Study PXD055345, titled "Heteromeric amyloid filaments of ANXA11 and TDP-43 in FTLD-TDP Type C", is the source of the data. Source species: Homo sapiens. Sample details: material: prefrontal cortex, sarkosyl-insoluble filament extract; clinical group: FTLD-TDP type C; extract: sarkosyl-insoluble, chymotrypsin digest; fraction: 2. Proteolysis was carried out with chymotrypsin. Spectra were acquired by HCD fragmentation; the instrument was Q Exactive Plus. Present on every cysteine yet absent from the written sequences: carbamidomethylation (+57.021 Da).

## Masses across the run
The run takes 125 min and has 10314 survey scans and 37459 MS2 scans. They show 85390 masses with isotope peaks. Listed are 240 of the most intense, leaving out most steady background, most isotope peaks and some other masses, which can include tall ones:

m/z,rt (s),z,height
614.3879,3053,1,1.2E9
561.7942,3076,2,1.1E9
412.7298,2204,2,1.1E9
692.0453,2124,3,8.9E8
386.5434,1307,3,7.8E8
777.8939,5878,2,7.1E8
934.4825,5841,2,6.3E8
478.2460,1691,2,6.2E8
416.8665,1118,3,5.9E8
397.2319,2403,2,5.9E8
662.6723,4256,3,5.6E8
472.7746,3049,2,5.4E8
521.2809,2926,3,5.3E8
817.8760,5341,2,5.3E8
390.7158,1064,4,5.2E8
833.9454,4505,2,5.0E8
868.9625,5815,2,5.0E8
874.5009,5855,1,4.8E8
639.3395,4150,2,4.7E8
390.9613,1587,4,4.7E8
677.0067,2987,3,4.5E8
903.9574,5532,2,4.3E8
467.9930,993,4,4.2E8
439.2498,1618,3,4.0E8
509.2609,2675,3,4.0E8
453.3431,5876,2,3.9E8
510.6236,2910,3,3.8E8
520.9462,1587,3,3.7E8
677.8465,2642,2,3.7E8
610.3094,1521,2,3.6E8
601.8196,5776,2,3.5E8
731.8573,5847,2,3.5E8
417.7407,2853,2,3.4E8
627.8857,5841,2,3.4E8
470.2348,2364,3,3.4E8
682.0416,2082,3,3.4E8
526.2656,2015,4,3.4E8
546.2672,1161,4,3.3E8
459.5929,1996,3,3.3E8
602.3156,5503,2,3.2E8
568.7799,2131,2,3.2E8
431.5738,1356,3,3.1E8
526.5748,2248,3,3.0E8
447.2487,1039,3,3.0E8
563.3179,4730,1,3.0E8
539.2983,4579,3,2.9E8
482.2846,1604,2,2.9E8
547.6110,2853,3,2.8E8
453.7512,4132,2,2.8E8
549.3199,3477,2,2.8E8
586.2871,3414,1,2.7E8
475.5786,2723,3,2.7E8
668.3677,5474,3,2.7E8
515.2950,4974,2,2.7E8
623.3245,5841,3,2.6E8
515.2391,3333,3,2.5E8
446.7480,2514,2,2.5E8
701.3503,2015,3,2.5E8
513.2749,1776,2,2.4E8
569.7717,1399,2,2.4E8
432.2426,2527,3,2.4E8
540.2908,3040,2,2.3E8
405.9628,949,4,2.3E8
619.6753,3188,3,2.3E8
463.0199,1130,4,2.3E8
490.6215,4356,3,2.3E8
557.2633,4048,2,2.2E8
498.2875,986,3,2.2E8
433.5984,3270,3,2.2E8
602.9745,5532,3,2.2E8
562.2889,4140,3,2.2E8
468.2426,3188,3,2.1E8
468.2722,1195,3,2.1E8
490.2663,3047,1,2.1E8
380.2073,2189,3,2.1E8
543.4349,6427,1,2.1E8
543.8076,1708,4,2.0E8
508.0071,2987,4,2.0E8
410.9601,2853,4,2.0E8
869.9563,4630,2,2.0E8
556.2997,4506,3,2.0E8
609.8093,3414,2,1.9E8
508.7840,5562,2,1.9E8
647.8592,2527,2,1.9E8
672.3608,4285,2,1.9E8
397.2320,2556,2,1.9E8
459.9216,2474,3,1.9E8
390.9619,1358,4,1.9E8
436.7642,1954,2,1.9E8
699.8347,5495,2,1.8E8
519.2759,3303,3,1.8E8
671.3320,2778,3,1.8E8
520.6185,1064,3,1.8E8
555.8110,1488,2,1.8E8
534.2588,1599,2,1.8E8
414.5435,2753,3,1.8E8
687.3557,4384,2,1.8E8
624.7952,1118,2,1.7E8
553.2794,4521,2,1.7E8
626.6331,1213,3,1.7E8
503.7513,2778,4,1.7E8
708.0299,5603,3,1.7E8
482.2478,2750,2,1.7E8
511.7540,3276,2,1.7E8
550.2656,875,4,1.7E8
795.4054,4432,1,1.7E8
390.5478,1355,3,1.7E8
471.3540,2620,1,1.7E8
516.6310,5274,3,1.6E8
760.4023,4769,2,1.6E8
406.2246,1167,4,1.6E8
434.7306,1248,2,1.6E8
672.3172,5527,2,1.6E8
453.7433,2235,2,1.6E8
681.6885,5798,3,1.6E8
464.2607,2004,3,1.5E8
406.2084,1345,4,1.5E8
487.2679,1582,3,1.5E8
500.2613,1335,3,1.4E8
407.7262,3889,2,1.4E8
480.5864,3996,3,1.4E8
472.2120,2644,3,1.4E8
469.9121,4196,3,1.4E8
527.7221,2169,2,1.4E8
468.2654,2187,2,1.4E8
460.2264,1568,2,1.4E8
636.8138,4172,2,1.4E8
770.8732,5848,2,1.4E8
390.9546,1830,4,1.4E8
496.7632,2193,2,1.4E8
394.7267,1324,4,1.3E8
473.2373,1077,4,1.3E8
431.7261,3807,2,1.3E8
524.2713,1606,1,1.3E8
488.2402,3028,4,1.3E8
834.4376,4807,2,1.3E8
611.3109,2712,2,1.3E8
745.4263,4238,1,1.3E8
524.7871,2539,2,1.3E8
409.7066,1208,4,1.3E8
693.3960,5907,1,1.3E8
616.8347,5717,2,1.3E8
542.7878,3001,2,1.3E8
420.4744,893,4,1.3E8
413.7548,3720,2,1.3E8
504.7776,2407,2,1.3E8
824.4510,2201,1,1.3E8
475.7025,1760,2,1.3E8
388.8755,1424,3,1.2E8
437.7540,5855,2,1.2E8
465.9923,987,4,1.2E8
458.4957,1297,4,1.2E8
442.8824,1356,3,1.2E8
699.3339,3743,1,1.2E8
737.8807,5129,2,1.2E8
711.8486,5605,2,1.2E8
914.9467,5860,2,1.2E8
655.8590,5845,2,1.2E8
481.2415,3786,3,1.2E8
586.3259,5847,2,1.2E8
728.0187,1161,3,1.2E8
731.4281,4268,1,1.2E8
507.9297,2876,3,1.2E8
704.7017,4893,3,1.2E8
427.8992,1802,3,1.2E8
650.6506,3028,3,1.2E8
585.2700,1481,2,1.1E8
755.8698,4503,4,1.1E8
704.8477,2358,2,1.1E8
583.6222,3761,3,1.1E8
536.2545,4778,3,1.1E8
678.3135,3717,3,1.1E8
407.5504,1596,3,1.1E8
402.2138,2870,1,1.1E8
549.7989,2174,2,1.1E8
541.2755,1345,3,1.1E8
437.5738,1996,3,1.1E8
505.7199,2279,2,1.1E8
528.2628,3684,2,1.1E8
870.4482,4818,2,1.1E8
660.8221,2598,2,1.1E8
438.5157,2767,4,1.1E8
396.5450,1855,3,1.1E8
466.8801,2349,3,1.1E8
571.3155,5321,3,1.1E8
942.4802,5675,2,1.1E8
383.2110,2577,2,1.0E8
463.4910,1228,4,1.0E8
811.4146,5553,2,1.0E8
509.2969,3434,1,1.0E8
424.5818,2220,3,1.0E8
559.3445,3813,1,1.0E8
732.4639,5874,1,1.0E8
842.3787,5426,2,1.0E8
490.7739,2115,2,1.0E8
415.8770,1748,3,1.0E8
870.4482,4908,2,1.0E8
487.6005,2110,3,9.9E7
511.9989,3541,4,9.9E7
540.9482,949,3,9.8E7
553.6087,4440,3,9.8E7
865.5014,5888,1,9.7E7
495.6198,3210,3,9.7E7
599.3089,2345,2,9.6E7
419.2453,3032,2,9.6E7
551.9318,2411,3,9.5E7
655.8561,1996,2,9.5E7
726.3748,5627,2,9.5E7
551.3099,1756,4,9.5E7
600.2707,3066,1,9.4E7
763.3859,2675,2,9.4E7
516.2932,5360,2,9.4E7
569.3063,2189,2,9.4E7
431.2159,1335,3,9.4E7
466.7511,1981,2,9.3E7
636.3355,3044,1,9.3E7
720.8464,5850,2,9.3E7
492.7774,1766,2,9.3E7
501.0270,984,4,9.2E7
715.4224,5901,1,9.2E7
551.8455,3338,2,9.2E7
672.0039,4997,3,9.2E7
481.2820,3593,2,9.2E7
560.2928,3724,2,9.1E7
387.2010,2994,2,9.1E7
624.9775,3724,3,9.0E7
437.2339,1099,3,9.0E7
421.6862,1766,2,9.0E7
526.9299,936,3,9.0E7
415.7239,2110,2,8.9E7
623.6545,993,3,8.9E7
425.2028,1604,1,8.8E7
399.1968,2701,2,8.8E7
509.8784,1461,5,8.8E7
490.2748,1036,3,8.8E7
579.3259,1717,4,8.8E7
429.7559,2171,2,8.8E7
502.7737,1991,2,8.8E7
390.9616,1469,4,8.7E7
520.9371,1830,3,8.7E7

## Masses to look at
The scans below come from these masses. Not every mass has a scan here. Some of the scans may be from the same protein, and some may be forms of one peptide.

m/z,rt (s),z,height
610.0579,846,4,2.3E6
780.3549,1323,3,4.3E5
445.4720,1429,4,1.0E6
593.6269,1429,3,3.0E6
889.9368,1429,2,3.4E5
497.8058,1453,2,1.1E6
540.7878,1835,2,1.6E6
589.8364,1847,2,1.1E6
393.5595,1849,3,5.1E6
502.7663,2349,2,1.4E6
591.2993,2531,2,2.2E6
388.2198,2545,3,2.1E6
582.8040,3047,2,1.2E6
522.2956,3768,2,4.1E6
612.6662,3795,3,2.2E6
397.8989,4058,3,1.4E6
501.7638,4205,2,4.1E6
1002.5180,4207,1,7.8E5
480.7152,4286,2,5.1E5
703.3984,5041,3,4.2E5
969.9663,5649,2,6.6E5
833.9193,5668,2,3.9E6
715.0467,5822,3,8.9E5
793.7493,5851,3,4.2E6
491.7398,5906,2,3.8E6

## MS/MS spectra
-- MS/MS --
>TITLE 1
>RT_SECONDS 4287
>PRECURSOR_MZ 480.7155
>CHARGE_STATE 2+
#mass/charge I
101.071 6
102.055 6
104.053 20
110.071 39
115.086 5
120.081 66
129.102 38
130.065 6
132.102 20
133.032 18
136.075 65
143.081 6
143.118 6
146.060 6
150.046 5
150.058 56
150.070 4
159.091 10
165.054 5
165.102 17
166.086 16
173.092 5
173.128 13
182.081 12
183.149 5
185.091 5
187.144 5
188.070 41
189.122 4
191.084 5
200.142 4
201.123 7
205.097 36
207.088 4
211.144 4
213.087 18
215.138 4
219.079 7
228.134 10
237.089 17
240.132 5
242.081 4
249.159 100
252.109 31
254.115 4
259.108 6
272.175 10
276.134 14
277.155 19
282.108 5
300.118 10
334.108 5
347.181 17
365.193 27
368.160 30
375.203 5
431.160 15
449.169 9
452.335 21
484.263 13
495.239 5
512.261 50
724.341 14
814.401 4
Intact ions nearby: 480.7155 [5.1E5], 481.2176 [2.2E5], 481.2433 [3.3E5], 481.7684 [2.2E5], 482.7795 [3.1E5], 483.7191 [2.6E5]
Interpretation: HNLFPDSM
Confidence: confident
Next best: -
Source protein: RNA-binding protein 39 (RBM39, Q14498)
Peak identities: 104.053: Imm-M; 110.071: Imm-H; 120.081: Imm-F; 150.058: y(1); 219.079: y(2)-H2O; 237.089: y(2); 252.109: b(2); 282.108: int PDS-H2O; 300.118: int PDS; 334.108: y(3)-H2O; 347.181: b(3)-H2O; 365.193: b(3); 375.203: int NLF; 431.160: y(4)-H2O; 449.169: y(4); 484.263: a(4); 495.239: b(4)-NH3; 512.261: b(4); 724.341: b(6)

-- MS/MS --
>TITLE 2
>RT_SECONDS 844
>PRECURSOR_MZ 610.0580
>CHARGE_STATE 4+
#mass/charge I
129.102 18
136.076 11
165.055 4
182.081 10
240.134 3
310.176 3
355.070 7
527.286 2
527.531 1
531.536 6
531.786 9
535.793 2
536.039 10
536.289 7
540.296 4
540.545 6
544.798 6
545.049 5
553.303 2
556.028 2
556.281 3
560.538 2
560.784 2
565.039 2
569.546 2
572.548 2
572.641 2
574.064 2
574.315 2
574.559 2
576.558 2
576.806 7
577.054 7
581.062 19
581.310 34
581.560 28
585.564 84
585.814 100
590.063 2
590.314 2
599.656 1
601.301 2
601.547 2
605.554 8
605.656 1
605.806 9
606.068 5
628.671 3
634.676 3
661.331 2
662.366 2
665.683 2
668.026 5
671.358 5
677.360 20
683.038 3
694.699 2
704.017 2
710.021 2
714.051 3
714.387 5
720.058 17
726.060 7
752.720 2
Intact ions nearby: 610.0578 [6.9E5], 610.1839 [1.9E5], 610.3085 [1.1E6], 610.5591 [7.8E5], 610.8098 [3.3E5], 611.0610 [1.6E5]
Interpretation: unassigned

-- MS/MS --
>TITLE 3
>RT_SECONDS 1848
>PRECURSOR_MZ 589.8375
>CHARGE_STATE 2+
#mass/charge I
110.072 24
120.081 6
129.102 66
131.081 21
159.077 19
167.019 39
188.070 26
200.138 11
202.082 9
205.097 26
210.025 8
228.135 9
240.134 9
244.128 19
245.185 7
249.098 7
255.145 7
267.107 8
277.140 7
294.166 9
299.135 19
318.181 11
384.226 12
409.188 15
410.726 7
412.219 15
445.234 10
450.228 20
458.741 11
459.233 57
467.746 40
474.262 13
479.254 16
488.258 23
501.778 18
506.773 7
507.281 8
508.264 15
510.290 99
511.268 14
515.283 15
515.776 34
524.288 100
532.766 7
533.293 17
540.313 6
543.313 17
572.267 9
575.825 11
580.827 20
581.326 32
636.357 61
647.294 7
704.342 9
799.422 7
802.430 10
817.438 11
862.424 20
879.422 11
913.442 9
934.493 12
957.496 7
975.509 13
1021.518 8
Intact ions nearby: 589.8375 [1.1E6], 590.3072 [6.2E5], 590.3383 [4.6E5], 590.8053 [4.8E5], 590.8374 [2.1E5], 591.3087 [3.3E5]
Interpretation: HRDVKPSNIL
Confidence: confident
Next best: -
Source protein: Dual specificity mitogen-activated protein kinase kinase 1 (MAP2K1, Q02750) (or a close relative)
Peak identities: 110.072: Imm-H; 200.138: int NI-CO; 202.082: int SN; 228.135: int NI; 245.185: y(2); 277.140: b(2)-NH3; 294.166: b(2); 299.135: int PSN; 409.188: b(3); 410.726: b(7) 2+; 412.219: int PSNI; 458.741: b(8)-H2O 2+; 459.233: b(8)-NH3 2+; 467.746: b(8) 2+; 508.264: b(4); 515.283: b(9)-H2O 2+; 515.776: b(9)-NH3 2+; 524.288: b(9) 2+; 543.313: y(5); 580.827: parent-H2O 2+; 581.326: parent-NH3 2+; 636.357: b(5); 802.430: b(7)-H2O; 934.493: b(8)

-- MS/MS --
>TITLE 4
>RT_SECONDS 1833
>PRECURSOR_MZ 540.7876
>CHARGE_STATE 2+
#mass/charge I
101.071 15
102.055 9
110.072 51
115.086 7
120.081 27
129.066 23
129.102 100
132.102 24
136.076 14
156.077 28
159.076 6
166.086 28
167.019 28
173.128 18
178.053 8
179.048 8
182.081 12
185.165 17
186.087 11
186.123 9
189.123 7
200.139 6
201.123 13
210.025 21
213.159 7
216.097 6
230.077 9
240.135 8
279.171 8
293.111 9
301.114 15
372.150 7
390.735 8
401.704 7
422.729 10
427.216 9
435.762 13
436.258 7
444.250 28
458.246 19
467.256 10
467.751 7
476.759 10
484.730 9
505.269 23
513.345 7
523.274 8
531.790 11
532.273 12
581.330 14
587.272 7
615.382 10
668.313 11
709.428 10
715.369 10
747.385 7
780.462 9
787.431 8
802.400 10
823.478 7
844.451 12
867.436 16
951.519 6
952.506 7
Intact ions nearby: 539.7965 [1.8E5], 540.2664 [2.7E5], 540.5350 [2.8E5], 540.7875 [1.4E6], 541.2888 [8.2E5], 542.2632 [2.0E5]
Interpretation: AGGN[Deamidated]AKSKSLF
Confidence: confident
Next best: -
Source protein: Dihydropteridine reductase (QDPR, P09417)
Peak identities: 101.071: a(2); 120.081: Imm-F; 129.066: b(2); 166.086: y(1); 186.087: b(3); 230.077: int GGN[Deamidated]; 279.171: y(2); 301.114: b(4); 372.150: b(5); 390.735: y(7) 2+; 401.704: b(9) 2+; 458.246: b(10) 2+; 467.751: y(9)-H2O 2+; 476.759: y(9) 2+; 505.269: y(10) 2+; 531.790: parent-H2O 2+; 532.273: parent-NH3 2+; 581.330: y(5); 587.272: b(7); 709.428: y(6); 715.369: b(8); 780.462: y(7); 802.400: b(9); 952.506: y(9)

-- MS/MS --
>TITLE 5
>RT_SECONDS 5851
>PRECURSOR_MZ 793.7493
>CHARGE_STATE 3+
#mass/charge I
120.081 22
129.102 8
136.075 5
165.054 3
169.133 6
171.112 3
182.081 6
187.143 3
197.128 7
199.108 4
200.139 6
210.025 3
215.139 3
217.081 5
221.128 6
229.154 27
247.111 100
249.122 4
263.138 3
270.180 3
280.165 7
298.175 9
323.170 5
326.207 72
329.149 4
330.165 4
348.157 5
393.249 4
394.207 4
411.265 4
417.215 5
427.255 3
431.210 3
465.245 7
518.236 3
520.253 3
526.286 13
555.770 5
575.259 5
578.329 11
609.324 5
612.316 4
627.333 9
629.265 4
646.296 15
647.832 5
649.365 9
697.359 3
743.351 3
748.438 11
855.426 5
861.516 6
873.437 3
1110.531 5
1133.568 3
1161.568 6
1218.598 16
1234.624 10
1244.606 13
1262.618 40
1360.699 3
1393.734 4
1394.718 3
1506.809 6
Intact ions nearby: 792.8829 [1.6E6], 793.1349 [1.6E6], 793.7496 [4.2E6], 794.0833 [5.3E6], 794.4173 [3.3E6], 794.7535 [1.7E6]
Interpretation: AGKNSGMPPGAAAIAVLPVTLDTPM
Confidence: fairly confident
Next best: -
Source protein: Dihydropteridine reductase (QDPR, P09417)
Peak identities: 120.081: b(3)-H2O 2+; 247.111: y(2); 249.122: b(6)-H2O 2+; 280.165: int PVT-H2O; 298.175: int PVT; 323.170: int PPGA; 330.165: int TLD; 348.157: y(3); 394.207: int PPGAA; 431.210: int TLDT; 465.245: int PPGAAA; 520.253: b(12) 2+; 526.286: int PVTLD; 555.770: b(13) 2+; 612.316: b(14) 2+; 627.333: int PVTLDT; 629.265: b(7)-NH3; 646.296: b(7); 647.832: b(15) 2+; 697.359: b(16) 2+; 743.351: b(8); 855.426: y(8)-H2O; 873.437: y(8); 1110.531: b(13); 1393.734: b(16); 1506.809: b(17)

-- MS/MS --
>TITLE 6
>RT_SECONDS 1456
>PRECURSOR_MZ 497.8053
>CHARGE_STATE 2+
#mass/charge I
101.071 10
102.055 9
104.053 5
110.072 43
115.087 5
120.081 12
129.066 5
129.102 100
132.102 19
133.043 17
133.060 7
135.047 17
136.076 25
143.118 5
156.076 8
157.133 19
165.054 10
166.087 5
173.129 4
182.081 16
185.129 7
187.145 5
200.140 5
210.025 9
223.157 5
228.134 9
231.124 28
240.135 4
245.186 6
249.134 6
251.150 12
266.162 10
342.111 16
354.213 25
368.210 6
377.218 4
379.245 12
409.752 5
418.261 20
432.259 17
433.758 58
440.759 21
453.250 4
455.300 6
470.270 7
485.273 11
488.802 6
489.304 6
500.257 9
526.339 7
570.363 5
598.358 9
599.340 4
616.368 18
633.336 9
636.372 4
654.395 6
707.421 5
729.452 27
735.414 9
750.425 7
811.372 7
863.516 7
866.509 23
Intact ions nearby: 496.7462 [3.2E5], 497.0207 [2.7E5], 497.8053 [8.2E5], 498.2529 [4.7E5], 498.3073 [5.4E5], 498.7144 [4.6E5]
Interpretation: KHLKEGGLL
Confidence: confident
Next best: -
Source protein: Dihydropteridine reductase (QDPR, P09417)
Peak identities: 102.055: Imm-E; 110.072: Imm-H; 132.102: y(1); 228.134: int GGL; 245.186: y(2); 249.134: b(2)-NH3; 266.162: b(2); 379.245: b(3); 432.259: b(8) 2+; 433.758: y(8) 2+; 488.802: parent-H2O 2+; 489.304: parent-H2O 2+ 13C; 598.358: y(6)-H2O; 599.340: y(6)-NH3; 616.368: y(6); 729.452: y(7); 750.425: b(7); 863.516: b(8); 866.509: y(8)

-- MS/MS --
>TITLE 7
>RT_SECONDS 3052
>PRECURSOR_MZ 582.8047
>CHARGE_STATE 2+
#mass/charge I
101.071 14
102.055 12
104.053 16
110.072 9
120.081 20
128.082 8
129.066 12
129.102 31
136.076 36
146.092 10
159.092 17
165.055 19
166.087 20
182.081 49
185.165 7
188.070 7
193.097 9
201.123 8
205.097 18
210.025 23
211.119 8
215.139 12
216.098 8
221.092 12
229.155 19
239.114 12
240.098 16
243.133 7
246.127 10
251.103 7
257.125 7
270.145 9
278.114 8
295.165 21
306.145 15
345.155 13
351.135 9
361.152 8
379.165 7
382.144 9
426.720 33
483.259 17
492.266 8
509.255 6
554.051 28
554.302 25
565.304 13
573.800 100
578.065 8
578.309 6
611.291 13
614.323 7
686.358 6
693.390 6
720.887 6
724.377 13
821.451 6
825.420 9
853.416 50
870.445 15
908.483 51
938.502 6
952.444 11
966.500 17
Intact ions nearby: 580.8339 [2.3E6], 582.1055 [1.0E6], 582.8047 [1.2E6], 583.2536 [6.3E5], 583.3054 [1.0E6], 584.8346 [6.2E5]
Interpretation: QQSQRLELY
Confidence: fairly confident
Next best: -
Source protein: Nondiscriminating glutamyl-tRNA synthetase EARS2, mitochondrial (EARS2, Q5JPH6)
Peak identities: 101.071: a(1); 102.055: Imm-E; 136.076: Imm-Y; 182.081: y(1); 215.139: int LE-CO; 216.098: int QS; 239.114: b(2)-H2O; 240.098: b(2)-NH3; 243.133: int LE; 257.125: b(2); 295.165: y(2); 306.145: b(5)-NH3 2+; 426.720: b(7)-H2O 2+; 483.259: b(8)-H2O 2+; 492.266: b(8) 2+; 573.800: parent-H2O 2+; 611.291: b(5)-NH3; 693.390: y(5); 724.377: b(6)-NH3; 821.451: y(6); 853.416: b(7)-NH3; 870.445: b(7); 908.483: y(7); 966.500: b(8)-NH3

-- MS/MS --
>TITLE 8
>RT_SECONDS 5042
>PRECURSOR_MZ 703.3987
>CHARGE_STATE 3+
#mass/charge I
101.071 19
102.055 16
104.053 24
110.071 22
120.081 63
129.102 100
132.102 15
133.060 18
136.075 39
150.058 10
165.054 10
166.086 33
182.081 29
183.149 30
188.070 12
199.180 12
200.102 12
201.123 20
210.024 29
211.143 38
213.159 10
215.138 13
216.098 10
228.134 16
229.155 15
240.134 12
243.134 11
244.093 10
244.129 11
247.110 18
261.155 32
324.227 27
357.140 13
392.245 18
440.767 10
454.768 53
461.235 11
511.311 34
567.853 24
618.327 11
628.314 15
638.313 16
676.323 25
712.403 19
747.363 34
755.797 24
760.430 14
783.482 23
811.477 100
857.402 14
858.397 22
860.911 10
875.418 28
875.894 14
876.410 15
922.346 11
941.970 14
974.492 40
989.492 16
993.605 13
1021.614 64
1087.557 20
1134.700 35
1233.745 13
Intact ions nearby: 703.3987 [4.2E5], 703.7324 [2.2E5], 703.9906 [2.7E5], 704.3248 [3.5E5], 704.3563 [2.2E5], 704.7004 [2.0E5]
Interpretation: TGQRVLGVPIIVQASQAEKN
Confidence: confident
Next best: -
Source protein: RNA-binding protein 39 (RBM39, Q14498)
Peak identities: 101.071: Imm-Q; 102.055: Imm-E; 133.060: y(1); 244.129: y(2)-NH3; 261.155: y(2); 324.227: int PII; 454.768: b(9) 2+; 461.235: y(4); 511.311: b(10) 2+; 567.853: b(11) 2+; 676.323: y(6); 712.403: b(7); 747.363: y(7); 783.482: a(8); 811.477: b(8); 857.402: y(8)-H2O; 858.397: y(8)-NH3; 875.418: y(8); 974.492: y(9); 1021.614: b(10); 1134.700: b(11)

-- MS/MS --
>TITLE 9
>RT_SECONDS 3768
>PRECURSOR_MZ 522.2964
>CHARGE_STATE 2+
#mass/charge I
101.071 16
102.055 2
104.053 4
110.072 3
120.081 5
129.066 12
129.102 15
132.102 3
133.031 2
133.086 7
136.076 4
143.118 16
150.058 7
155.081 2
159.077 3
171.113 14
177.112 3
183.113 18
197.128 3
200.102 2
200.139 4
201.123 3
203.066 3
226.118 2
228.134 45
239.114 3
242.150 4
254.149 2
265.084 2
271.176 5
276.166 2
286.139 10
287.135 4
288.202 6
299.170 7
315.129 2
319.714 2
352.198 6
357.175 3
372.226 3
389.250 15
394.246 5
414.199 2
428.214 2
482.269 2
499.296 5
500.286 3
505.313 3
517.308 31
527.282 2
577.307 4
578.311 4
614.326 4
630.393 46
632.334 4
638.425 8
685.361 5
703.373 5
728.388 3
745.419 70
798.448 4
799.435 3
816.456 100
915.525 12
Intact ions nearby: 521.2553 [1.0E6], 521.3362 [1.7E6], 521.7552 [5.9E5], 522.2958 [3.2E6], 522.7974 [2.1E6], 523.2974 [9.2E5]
Interpretation: GAVADLQTRL
Confidence: confident
Next best: -
Source protein: a variant or close relative of RNA-binding protein 39 (RBM39, Q14498)
Peak identities: 101.071: a(2); 129.066: b(2); 132.102: y(1); 143.118: int AV-CO; 171.113: int AV; 200.139: a(3); 228.134: b(3); 242.150: int LQ; 271.176: y(2)-NH3; 286.139: int VAD; 288.202: y(2); 299.170: b(4); 357.175: int DLQ; 372.226: y(3)-NH3; 389.250: y(3); 414.199: b(5); 428.214: int ADLQ; 499.296: y(4)-H2O; 500.286: y(4)-NH3; 517.308: y(4); 527.282: b(6); 630.393: y(5); 728.388: y(6)-NH3; 745.419: y(6); 798.448: y(7)-H2O; 799.435: y(7)-NH3; 816.456: y(7); 915.525: y(8)

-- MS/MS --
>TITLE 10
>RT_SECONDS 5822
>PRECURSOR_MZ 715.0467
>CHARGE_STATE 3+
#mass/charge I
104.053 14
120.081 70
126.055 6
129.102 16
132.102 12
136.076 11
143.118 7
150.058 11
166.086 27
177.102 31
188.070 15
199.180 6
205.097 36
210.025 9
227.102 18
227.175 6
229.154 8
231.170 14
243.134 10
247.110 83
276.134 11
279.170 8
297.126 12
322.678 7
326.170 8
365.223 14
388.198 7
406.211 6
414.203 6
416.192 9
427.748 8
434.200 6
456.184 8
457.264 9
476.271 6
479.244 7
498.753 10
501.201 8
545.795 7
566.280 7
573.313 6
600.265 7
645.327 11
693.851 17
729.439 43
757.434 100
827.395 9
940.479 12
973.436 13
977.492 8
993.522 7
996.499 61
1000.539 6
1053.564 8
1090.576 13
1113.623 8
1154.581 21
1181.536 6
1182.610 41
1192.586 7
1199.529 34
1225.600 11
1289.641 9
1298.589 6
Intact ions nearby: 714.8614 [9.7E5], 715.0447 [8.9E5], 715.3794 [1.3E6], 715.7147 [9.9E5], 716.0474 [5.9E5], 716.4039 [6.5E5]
Interpretation: AVGRYPIPPPDAKELELMF
Confidence: fairly confident
Next best: -
Source protein: Dual specificity mitogen-activated protein kinase kinase 1 (MAP2K1, Q02750)
Peak identities: 104.053: Imm-M; 120.081: Imm-F; 136.076: Imm-Y; 143.118: a(2); 166.086: y(1); 297.126: y(2); 322.678: b(6) 2+; 427.748: b(8) 2+; 476.271: b(9) 2+; 573.313: b(11)-H2O 2+; 645.327: y(11) 2+; 693.851: y(12) 2+; 729.439: a(7); 757.434: b(7); 1192.586: y(10); 1289.641: y(11)

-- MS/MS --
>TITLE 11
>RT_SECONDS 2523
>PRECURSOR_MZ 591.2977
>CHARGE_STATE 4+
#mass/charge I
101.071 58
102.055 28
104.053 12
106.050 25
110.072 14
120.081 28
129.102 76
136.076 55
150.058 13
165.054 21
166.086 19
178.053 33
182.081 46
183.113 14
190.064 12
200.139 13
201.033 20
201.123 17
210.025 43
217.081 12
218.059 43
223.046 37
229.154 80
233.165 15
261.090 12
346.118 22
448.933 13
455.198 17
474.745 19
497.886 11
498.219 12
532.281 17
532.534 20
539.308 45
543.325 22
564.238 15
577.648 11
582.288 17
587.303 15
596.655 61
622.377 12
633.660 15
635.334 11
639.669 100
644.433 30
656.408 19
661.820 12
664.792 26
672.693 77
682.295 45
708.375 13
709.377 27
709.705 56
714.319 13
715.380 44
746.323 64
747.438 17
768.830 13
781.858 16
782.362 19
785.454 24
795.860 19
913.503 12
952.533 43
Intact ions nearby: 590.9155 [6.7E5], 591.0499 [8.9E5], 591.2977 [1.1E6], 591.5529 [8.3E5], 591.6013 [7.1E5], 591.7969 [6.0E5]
Interpretation: GCQVEGDAAETPPRPRTPGRPL with an M+1 precursor
Confidence: fairly confident
Next best: -
Source protein: Dual specificity mitogen-activated protein kinase kinase 1 (MAP2K1, Q02750)
Peak identities: 101.071: Imm-Q; 102.055: Imm-E; 190.064: a(2); 218.059: b(2); 229.154: y(2); 346.118: b(3); 448.933: y(12) 3+; 539.308: y(15) 3+; 577.648: y(16) 3+; 596.655: y(17) 3+; 622.377: y(11) 2+; 639.669: y(18) 3+; 672.693: y(19) 3+; 715.380: y(20) 3+

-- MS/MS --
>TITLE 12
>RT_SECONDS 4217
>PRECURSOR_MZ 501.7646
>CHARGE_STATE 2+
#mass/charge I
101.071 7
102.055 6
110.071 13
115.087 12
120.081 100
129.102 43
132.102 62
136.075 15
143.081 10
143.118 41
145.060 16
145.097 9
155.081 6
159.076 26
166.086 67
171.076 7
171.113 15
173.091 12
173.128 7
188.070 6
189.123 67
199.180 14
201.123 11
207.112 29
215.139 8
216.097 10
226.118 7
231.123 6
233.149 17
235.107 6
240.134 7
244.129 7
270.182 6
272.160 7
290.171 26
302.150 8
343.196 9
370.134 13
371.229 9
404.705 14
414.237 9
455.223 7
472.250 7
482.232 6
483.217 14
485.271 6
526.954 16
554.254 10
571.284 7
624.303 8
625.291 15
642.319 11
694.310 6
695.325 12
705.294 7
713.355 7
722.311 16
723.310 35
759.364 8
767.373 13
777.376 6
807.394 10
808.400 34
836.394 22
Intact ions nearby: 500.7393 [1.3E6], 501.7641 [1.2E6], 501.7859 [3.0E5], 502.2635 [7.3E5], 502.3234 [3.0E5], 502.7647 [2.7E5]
Interpretation: SGAGNIAAATGL
Confidence: confident
Next best: -
Source protein: Beta-synuclein (SNCB, Q16143)
Peak identities: 132.102: y(1); 145.060: b(2); 171.113: y(2)-H2O; 189.123: y(2); 216.097: b(3); 226.118: int AAT-H2O; 244.129: int AAT; 272.160: y(3)-H2O; 290.171: y(3); 343.196: y(4)-H2O; 370.134: b(5)-NH3; 414.237: y(5)-H2O; 482.232: b(6)-H2O; 483.217: b(6)-NH3; 485.271: y(6)-H2O; 554.254: b(7)-NH3; 571.284: b(7); 624.303: b(8)-H2O; 625.291: b(8)-NH3; 642.319: b(8); 713.355: b(9)

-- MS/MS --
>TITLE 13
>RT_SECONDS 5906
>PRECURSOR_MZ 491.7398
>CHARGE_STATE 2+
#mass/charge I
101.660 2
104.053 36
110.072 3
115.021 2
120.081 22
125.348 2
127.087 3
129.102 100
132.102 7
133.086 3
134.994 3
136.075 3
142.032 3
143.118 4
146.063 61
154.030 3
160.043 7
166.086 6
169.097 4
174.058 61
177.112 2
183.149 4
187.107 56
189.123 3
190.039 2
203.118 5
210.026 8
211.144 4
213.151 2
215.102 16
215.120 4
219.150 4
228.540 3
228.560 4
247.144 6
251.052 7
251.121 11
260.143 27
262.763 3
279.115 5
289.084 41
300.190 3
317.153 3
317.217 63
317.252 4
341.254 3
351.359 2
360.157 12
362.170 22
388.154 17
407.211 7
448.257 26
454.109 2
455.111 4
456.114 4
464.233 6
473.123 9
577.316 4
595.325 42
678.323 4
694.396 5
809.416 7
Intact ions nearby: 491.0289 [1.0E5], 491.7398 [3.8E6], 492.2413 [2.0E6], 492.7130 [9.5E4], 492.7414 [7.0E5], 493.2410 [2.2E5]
Interpretation: [Acetyl]-MDVFMKGL
Confidence: confident
Next best: -
Source protein: Beta-synuclein (SNCB, Q16143) (or a close relative)
Peak identities: 104.053: Imm-M; 120.081: Imm-F; 132.102: y(1); 146.063: a(1); 174.058: b(1); 187.107: int DV-CO; 189.123: y(2); 215.102: int DV; 219.150: int VF-CO; 247.144: int VF; 251.121: int FM-CO; 260.143: int MK; 279.115: int FM; 289.084: b(2); 300.190: y(3)-NH3; 317.217: y(3); 360.157: a(3); 362.170: int DVF; 388.154: b(3); 407.211: int FMK; 448.257: y(4); 464.233: int FMKG; 595.325: y(5); 694.396: y(6); 809.416: y(7)

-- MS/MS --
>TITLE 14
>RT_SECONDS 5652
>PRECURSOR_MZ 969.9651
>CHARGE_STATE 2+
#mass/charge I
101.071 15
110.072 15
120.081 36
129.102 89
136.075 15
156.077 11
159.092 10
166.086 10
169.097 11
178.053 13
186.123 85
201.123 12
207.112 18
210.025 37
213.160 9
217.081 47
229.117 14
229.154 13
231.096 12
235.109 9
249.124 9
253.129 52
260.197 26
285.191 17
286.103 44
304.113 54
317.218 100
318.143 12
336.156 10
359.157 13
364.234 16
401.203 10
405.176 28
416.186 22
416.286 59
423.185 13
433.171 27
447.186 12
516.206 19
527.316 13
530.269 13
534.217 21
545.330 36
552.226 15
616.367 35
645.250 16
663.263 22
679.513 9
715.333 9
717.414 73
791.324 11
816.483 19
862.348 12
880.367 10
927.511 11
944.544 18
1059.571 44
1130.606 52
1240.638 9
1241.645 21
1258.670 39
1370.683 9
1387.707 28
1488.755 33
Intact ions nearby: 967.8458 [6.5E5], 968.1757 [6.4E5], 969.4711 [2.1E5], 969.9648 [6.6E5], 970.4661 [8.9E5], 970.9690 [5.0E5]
Interpretation: TDSFTEQADQVTAEVGKL
Confidence: confident
Next best: -
Source protein: Dihydropteridine reductase (QDPR, P09417)
Peak identities: 101.071: Imm-Q; 120.081: Imm-F; 186.123: int GK; 201.123: int VT; 207.112: int SF-CO; 217.081: b(2); 229.117: int EV; 231.096: int TE; 235.109: int SF; 249.124: int FT; 260.197: y(2); 285.191: int VGK; 286.103: b(3)-H2O; 304.113: b(3); 317.218: y(3); 318.143: int SFT-H2O; 336.156: int SFT; 359.157: int TEQ; 401.203: int VTAE; 416.286: y(4); 433.171: b(4)-H2O; 527.316: y(5)-H2O; 534.217: b(5)-H2O; 545.330: y(5); 552.226: b(5); 616.367: y(6); 663.263: b(6)-H2O; 717.414: y(7); 791.324: b(7)-H2O; 816.483: y(8); 862.348: b(8)-H2O; 880.367: b(8); 927.511: y(9)-NH3; 944.544: y(9); 1059.571: y(10); 1130.606: y(11); 1240.638: y(12)-H2O; 1241.645: y(12)-NH3; 1258.670: y(12); 1370.683: y(13)-NH3; 1387.707: y(13); 1488.755: y(14)

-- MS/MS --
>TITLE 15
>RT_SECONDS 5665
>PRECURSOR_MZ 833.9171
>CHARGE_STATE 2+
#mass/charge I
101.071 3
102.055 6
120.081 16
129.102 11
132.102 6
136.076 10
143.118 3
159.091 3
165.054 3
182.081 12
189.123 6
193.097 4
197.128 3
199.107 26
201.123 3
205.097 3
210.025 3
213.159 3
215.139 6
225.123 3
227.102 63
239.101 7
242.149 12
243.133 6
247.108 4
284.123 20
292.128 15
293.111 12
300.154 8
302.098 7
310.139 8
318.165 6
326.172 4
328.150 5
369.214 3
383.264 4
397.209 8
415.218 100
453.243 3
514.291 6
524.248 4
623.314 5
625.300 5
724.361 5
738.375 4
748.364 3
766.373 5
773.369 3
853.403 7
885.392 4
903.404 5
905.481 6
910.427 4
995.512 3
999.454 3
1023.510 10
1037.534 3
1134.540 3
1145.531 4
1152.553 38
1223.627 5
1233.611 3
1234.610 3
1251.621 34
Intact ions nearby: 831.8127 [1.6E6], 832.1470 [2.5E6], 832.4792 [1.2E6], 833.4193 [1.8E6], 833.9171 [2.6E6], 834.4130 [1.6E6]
Interpretation: DGELLTHSGLEVPEGL with an M+1 precursor
Confidence: confident
Next best: -
Source protein: SPRY domain-containing protein 4 (SPRYD4, Q8WW59)
Peak identities: 102.055: Imm-E; 132.102: y(1); 189.123: y(2); 197.128: int VP; 199.107: int PE-CO; 215.139: int LT; 225.123: int EL-H2O; 227.102: int PE; 243.133: int EL; 284.123: int PEG; 300.154: y(3)-H2O; 302.098: b(3); 318.165: y(3); 326.172: int EVP; 397.209: y(4)-H2O; 415.218: y(4); 514.291: y(5); 738.375: a(7); 748.364: b(7)-H2O; 766.373: b(7); 853.403: b(8); 910.427: b(9); 995.512: a(10); 1023.510: b(10); 1037.534: y(10); 1134.540: b(11)-H2O; 1152.553: b(11); 1223.627: a(12); 1233.611: b(12)-H2O; 1234.610: b(12)-H2O 13C; 1251.621: b(12)

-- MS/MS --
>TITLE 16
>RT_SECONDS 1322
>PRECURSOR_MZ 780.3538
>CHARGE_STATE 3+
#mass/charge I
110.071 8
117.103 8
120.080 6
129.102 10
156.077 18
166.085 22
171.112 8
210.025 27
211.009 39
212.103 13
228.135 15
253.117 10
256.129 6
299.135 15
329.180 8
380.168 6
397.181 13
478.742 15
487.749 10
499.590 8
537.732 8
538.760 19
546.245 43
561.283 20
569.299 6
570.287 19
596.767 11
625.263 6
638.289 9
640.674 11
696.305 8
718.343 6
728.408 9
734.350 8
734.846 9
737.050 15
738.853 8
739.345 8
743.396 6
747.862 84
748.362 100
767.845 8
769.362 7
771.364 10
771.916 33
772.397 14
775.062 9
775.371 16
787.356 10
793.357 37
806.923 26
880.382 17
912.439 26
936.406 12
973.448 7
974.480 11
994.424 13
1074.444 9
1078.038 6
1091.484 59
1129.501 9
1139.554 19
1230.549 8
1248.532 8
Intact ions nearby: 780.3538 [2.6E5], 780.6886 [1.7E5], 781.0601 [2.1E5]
Interpretation: LGASSQSSSPASSTPNSPASSASHH
Confidence: confident
Next best: -
Source protein: Microtubule-associated serine/threonine-protein kinase 1 (MAST1, Q9Y2H9)
Peak identities: 110.071: Imm-H; 156.077: y(1); 171.112: b(2); 256.129: int SPA; 299.135: int PNS; 329.180: b(4); 380.168: y(3); 397.181: y(8) 2+; 537.732: y(11)-NH3 2+; 546.245: y(11) 2+; 596.767: y(12) 2+; 625.263: y(6); 696.305: y(7); 718.343: b(8); 767.845: y(16) 2+; 787.356: b(9)-H2O; 793.357: y(8); 880.382: y(9); 973.448: b(11); 994.424: y(10); 1074.444: y(11)-NH3; 1091.484: y(11); 1129.501: b(13)-H2O; 1230.549: b(14)-H2O

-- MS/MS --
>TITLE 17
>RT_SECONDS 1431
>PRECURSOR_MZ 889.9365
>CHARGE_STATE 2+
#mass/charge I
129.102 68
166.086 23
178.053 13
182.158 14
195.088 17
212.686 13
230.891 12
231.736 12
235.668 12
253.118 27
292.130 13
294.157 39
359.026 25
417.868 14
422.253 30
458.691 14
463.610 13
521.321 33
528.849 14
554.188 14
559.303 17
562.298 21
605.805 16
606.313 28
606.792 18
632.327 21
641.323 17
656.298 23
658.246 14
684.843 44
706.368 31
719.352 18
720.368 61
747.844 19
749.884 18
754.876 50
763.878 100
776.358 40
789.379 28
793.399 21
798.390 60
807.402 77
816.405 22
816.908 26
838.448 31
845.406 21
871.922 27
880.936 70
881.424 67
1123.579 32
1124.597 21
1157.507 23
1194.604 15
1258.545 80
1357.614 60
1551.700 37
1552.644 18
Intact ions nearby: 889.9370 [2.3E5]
Interpretation: KVGHVTERTDASSASSF
Confidence: confident
Next best: -
Source protein: RNA-binding protein 39 (RBM39, Q14498)
Peak identities: 166.086: y(1); 195.088: int GH; 253.118: y(2); 294.157: int VGH; 422.253: b(4); 521.321: b(5); 562.298: b(10) 2+; 632.327: b(12)-H2O 2+; 641.323: b(12) 2+; 656.298: y(7); 684.843: b(13) 2+; 720.368: b(14) 2+; 747.844: y(14) 2+; 754.876: b(15)-H2O 2+; 763.878: b(15) 2+; 776.358: y(15) 2+; 798.390: b(16)-H2O 2+; 807.402: b(16) 2+; 880.936: parent-H2O 2+; 881.424: parent-NH3 2+; 1123.579: b(10); 1157.507: y(11); 1194.604: b(11); 1258.545: y(12); 1357.614: y(13); 1551.700: y(15)

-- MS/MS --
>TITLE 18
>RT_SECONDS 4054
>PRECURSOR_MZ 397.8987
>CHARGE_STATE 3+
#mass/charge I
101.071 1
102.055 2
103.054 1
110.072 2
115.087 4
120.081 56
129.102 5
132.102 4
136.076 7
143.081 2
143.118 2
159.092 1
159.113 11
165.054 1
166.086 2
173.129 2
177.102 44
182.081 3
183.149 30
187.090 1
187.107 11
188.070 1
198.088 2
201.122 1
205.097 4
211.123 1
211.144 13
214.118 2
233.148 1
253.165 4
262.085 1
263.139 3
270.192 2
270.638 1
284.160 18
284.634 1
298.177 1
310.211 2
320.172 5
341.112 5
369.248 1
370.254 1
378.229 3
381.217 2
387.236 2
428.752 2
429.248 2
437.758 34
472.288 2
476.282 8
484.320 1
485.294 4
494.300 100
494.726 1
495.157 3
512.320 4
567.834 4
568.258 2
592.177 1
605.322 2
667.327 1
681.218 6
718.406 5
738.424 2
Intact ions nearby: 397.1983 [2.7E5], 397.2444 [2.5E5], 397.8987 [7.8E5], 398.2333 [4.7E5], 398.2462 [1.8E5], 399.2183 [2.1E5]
Interpretation: GFIRLESRTL
Confidence: confident
Next best: -
Source protein: Paraspeckle component 1 (PSPC1, Q8WXF1)
Peak identities: 102.055: Imm-E; 120.081: Imm-F; 132.102: y(1); 177.102: a(2); 205.097: b(2); 233.148: y(2); 270.192: int IR; 428.752: y(7)-H2O 2+; 429.248: y(7)-NH3 2+; 437.758: y(7) 2+; 476.282: y(4); 485.294: y(8)-H2O 2+; 494.300: y(8) 2+; 512.320: int IRLE; 567.834: y(9) 2+; 605.322: y(5); 718.406: y(6)

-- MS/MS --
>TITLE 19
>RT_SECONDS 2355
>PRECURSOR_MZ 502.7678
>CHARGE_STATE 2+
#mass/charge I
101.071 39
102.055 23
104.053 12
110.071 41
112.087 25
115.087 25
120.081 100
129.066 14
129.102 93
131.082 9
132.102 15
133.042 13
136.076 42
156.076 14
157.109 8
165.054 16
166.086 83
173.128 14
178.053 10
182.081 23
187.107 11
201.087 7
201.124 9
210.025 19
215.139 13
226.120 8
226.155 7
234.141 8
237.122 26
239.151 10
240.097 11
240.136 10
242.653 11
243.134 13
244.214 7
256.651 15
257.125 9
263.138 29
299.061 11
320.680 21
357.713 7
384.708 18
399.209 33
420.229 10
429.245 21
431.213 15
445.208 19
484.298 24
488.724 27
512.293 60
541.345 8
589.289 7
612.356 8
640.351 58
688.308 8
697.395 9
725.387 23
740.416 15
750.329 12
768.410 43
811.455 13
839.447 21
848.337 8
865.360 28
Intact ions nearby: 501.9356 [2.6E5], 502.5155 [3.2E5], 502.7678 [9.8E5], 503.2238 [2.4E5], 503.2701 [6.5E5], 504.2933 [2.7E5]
Interpretation: RNQIQQAF
Confidence: confident
Next best: -
Source protein: Microtubule-associated serine/threonine-protein kinase 1 (MAST1, Q9Y2H9) (or a close relative)
Peak identities: 101.071: Imm-Q; 112.087: Imm-R-NH3; 120.081: Imm-F; 166.086: y(1); 237.122: y(2); 256.651: b(4) 2+; 320.680: b(5) 2+; 384.708: b(6) 2+; 399.209: b(3); 420.229: b(7) 2+; 484.298: a(4); 512.293: b(4); 612.356: a(5); 640.351: b(5); 740.416: a(6); 768.410: b(6); 811.455: a(7); 839.447: b(7)

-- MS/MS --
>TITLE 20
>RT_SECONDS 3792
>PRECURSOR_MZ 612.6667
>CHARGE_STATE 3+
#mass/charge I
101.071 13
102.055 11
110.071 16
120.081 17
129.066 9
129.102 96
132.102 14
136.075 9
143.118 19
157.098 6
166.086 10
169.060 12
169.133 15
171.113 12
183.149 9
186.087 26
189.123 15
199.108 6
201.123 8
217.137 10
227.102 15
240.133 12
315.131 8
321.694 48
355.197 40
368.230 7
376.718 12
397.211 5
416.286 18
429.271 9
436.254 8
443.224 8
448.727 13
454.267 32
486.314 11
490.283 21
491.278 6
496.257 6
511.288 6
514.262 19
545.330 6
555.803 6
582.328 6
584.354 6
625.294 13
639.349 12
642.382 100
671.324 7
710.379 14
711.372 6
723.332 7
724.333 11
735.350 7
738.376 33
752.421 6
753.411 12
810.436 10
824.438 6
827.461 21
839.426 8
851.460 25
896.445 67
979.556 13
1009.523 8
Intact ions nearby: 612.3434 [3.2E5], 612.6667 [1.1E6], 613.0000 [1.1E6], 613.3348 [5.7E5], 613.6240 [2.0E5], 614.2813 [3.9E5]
Interpretation: ANEKAPVEGIGQPEKVGL
Confidence: confident
Next best: -
Source protein: SPRY domain-containing protein 4 (SPRYD4, Q8WW59)
Peak identities: 101.071: Imm-Q; 102.055: Imm-E; 129.102: int VG-CO; 132.102: y(1); 157.098: int VG; 169.060: b(2)-NH3; 171.113: y(2)-H2O; 186.087: b(2); 189.123: y(2); 199.108: int PE-CO; 227.102: int PE; 315.131: b(3); 321.694: y(6) 2+; 355.197: int PEK; 376.718: y(7)-H2O 2+; 397.211: int APVE; 416.286: y(4); 443.224: b(4); 448.727: b(9) 2+; 454.267: int PEKV; 490.283: y(10)-H2O 2+; 511.288: int PEKVG; 514.262: b(5); 545.330: y(5); 642.382: y(6); 710.379: b(7); 752.421: y(7)-H2O; 753.411: y(7)-NH3; 810.436: y(8)-NH3; 824.438: b(16) 2+; 827.461: y(8); 839.426: b(8); 896.445: b(9); 979.556: y(10)-H2O; 1009.523: b(10)

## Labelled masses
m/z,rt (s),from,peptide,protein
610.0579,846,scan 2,unassigned,-
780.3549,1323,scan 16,LGASSQSSSPASSTPNSPASSASHH,MAST1
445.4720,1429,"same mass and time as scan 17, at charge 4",KVGHVTERTDASSASSF,RBM39
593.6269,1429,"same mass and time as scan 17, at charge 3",KVGHVTERTDASSASSF,RBM39
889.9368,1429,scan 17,KVGHVTERTDASSASSF,RBM39
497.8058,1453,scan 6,KHLKEGGLL,QDPR
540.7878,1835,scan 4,AGGN[Deamidated]AKSKSLF,QDPR
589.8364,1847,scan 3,HRDVKPSNIL,MAP2K1 (or a close relative)
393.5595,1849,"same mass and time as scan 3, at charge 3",HRDVKPSNIL,MAP2K1 (or a close relative)
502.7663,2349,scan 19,RNQIQQAF,MAST1 (or a close relative)
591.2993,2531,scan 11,GCQVEGDAAETPPRPRTPGRPL with an M+1 precursor,MAP2K1
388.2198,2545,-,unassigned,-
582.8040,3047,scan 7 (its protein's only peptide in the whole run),QQSQRLELY,EARS2 (rests on one peptide)
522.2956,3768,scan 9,GAVADLQTRL,a variant or close relative of RBM39
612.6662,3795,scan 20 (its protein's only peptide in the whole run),ANEKAPVEGIGQPEKVGL,SPRYD4 (rests on one peptide)
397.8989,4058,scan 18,GFIRLESRTL,PSPC1
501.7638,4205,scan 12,SGAGNIAAATGL,SNCB
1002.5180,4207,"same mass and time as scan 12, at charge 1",SGAGNIAAATGL,SNCB
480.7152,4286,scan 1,HNLFPDSM,RBM39
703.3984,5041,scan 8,TGQRVLGVPIIVQASQAEKN,RBM39
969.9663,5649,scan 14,TDSFTEQADQVTAEVGKL,QDPR
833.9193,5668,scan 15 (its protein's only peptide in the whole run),DGELLTHSGLEVPEGL with an M+1 precursor,SPRYD4 (rests on one peptide)
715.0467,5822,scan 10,AVGRYPIPPPDAKELELMF,MAP2K1
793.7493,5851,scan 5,AGKNSGMPPGAAAIAVLPVTLDTPM,QDPR
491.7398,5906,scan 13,[Acetyl]-MDVFMKGL,SNCB (or a close relative)

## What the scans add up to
- Scans 1, 8, 9 and 17: 4 peptides of RNA-binding protein 39 (RBM39, Q14498) or of its close relatives.
- Scans 3, 10 and 11: 3 peptides of Dual specificity mitogen-activated protein kinase kinase 1 (MAP2K1, Q02750). These scans cover residues 188-197 and 257-297 of its 393 residues. 1 of the peptides could also come from a close relative.
- Scans 4, 5, 6 and 14: 4 peptides of Dihydropteridine reductase (QDPR, P09417). These scans cover residues 57-74, 91-101, 124-132 and 165-189 of its 244 residues.
- Scans 12 and 13: 2 peptides of Beta-synuclein (SNCB, Q16143). These scans cover residues 1-8 and 72-83 of its 134 residues. 1 of the peptides could also come from a close relative.
- Scans 15 and 20: 2 peptides of SPRY domain-containing protein 4 (SPRYD4, Q8WW59). These scans cover residues 136-153 and 192-207 of its 207 residues.
- Scans 16 and 19: 2 peptides of Microtubule-associated serine/threonine-protein kinase 1 (MAST1, Q9Y2H9). These scans cover residues 413-420 and 1150-1174 of its 1570 residues. 1 of the peptides could also come from a close relative.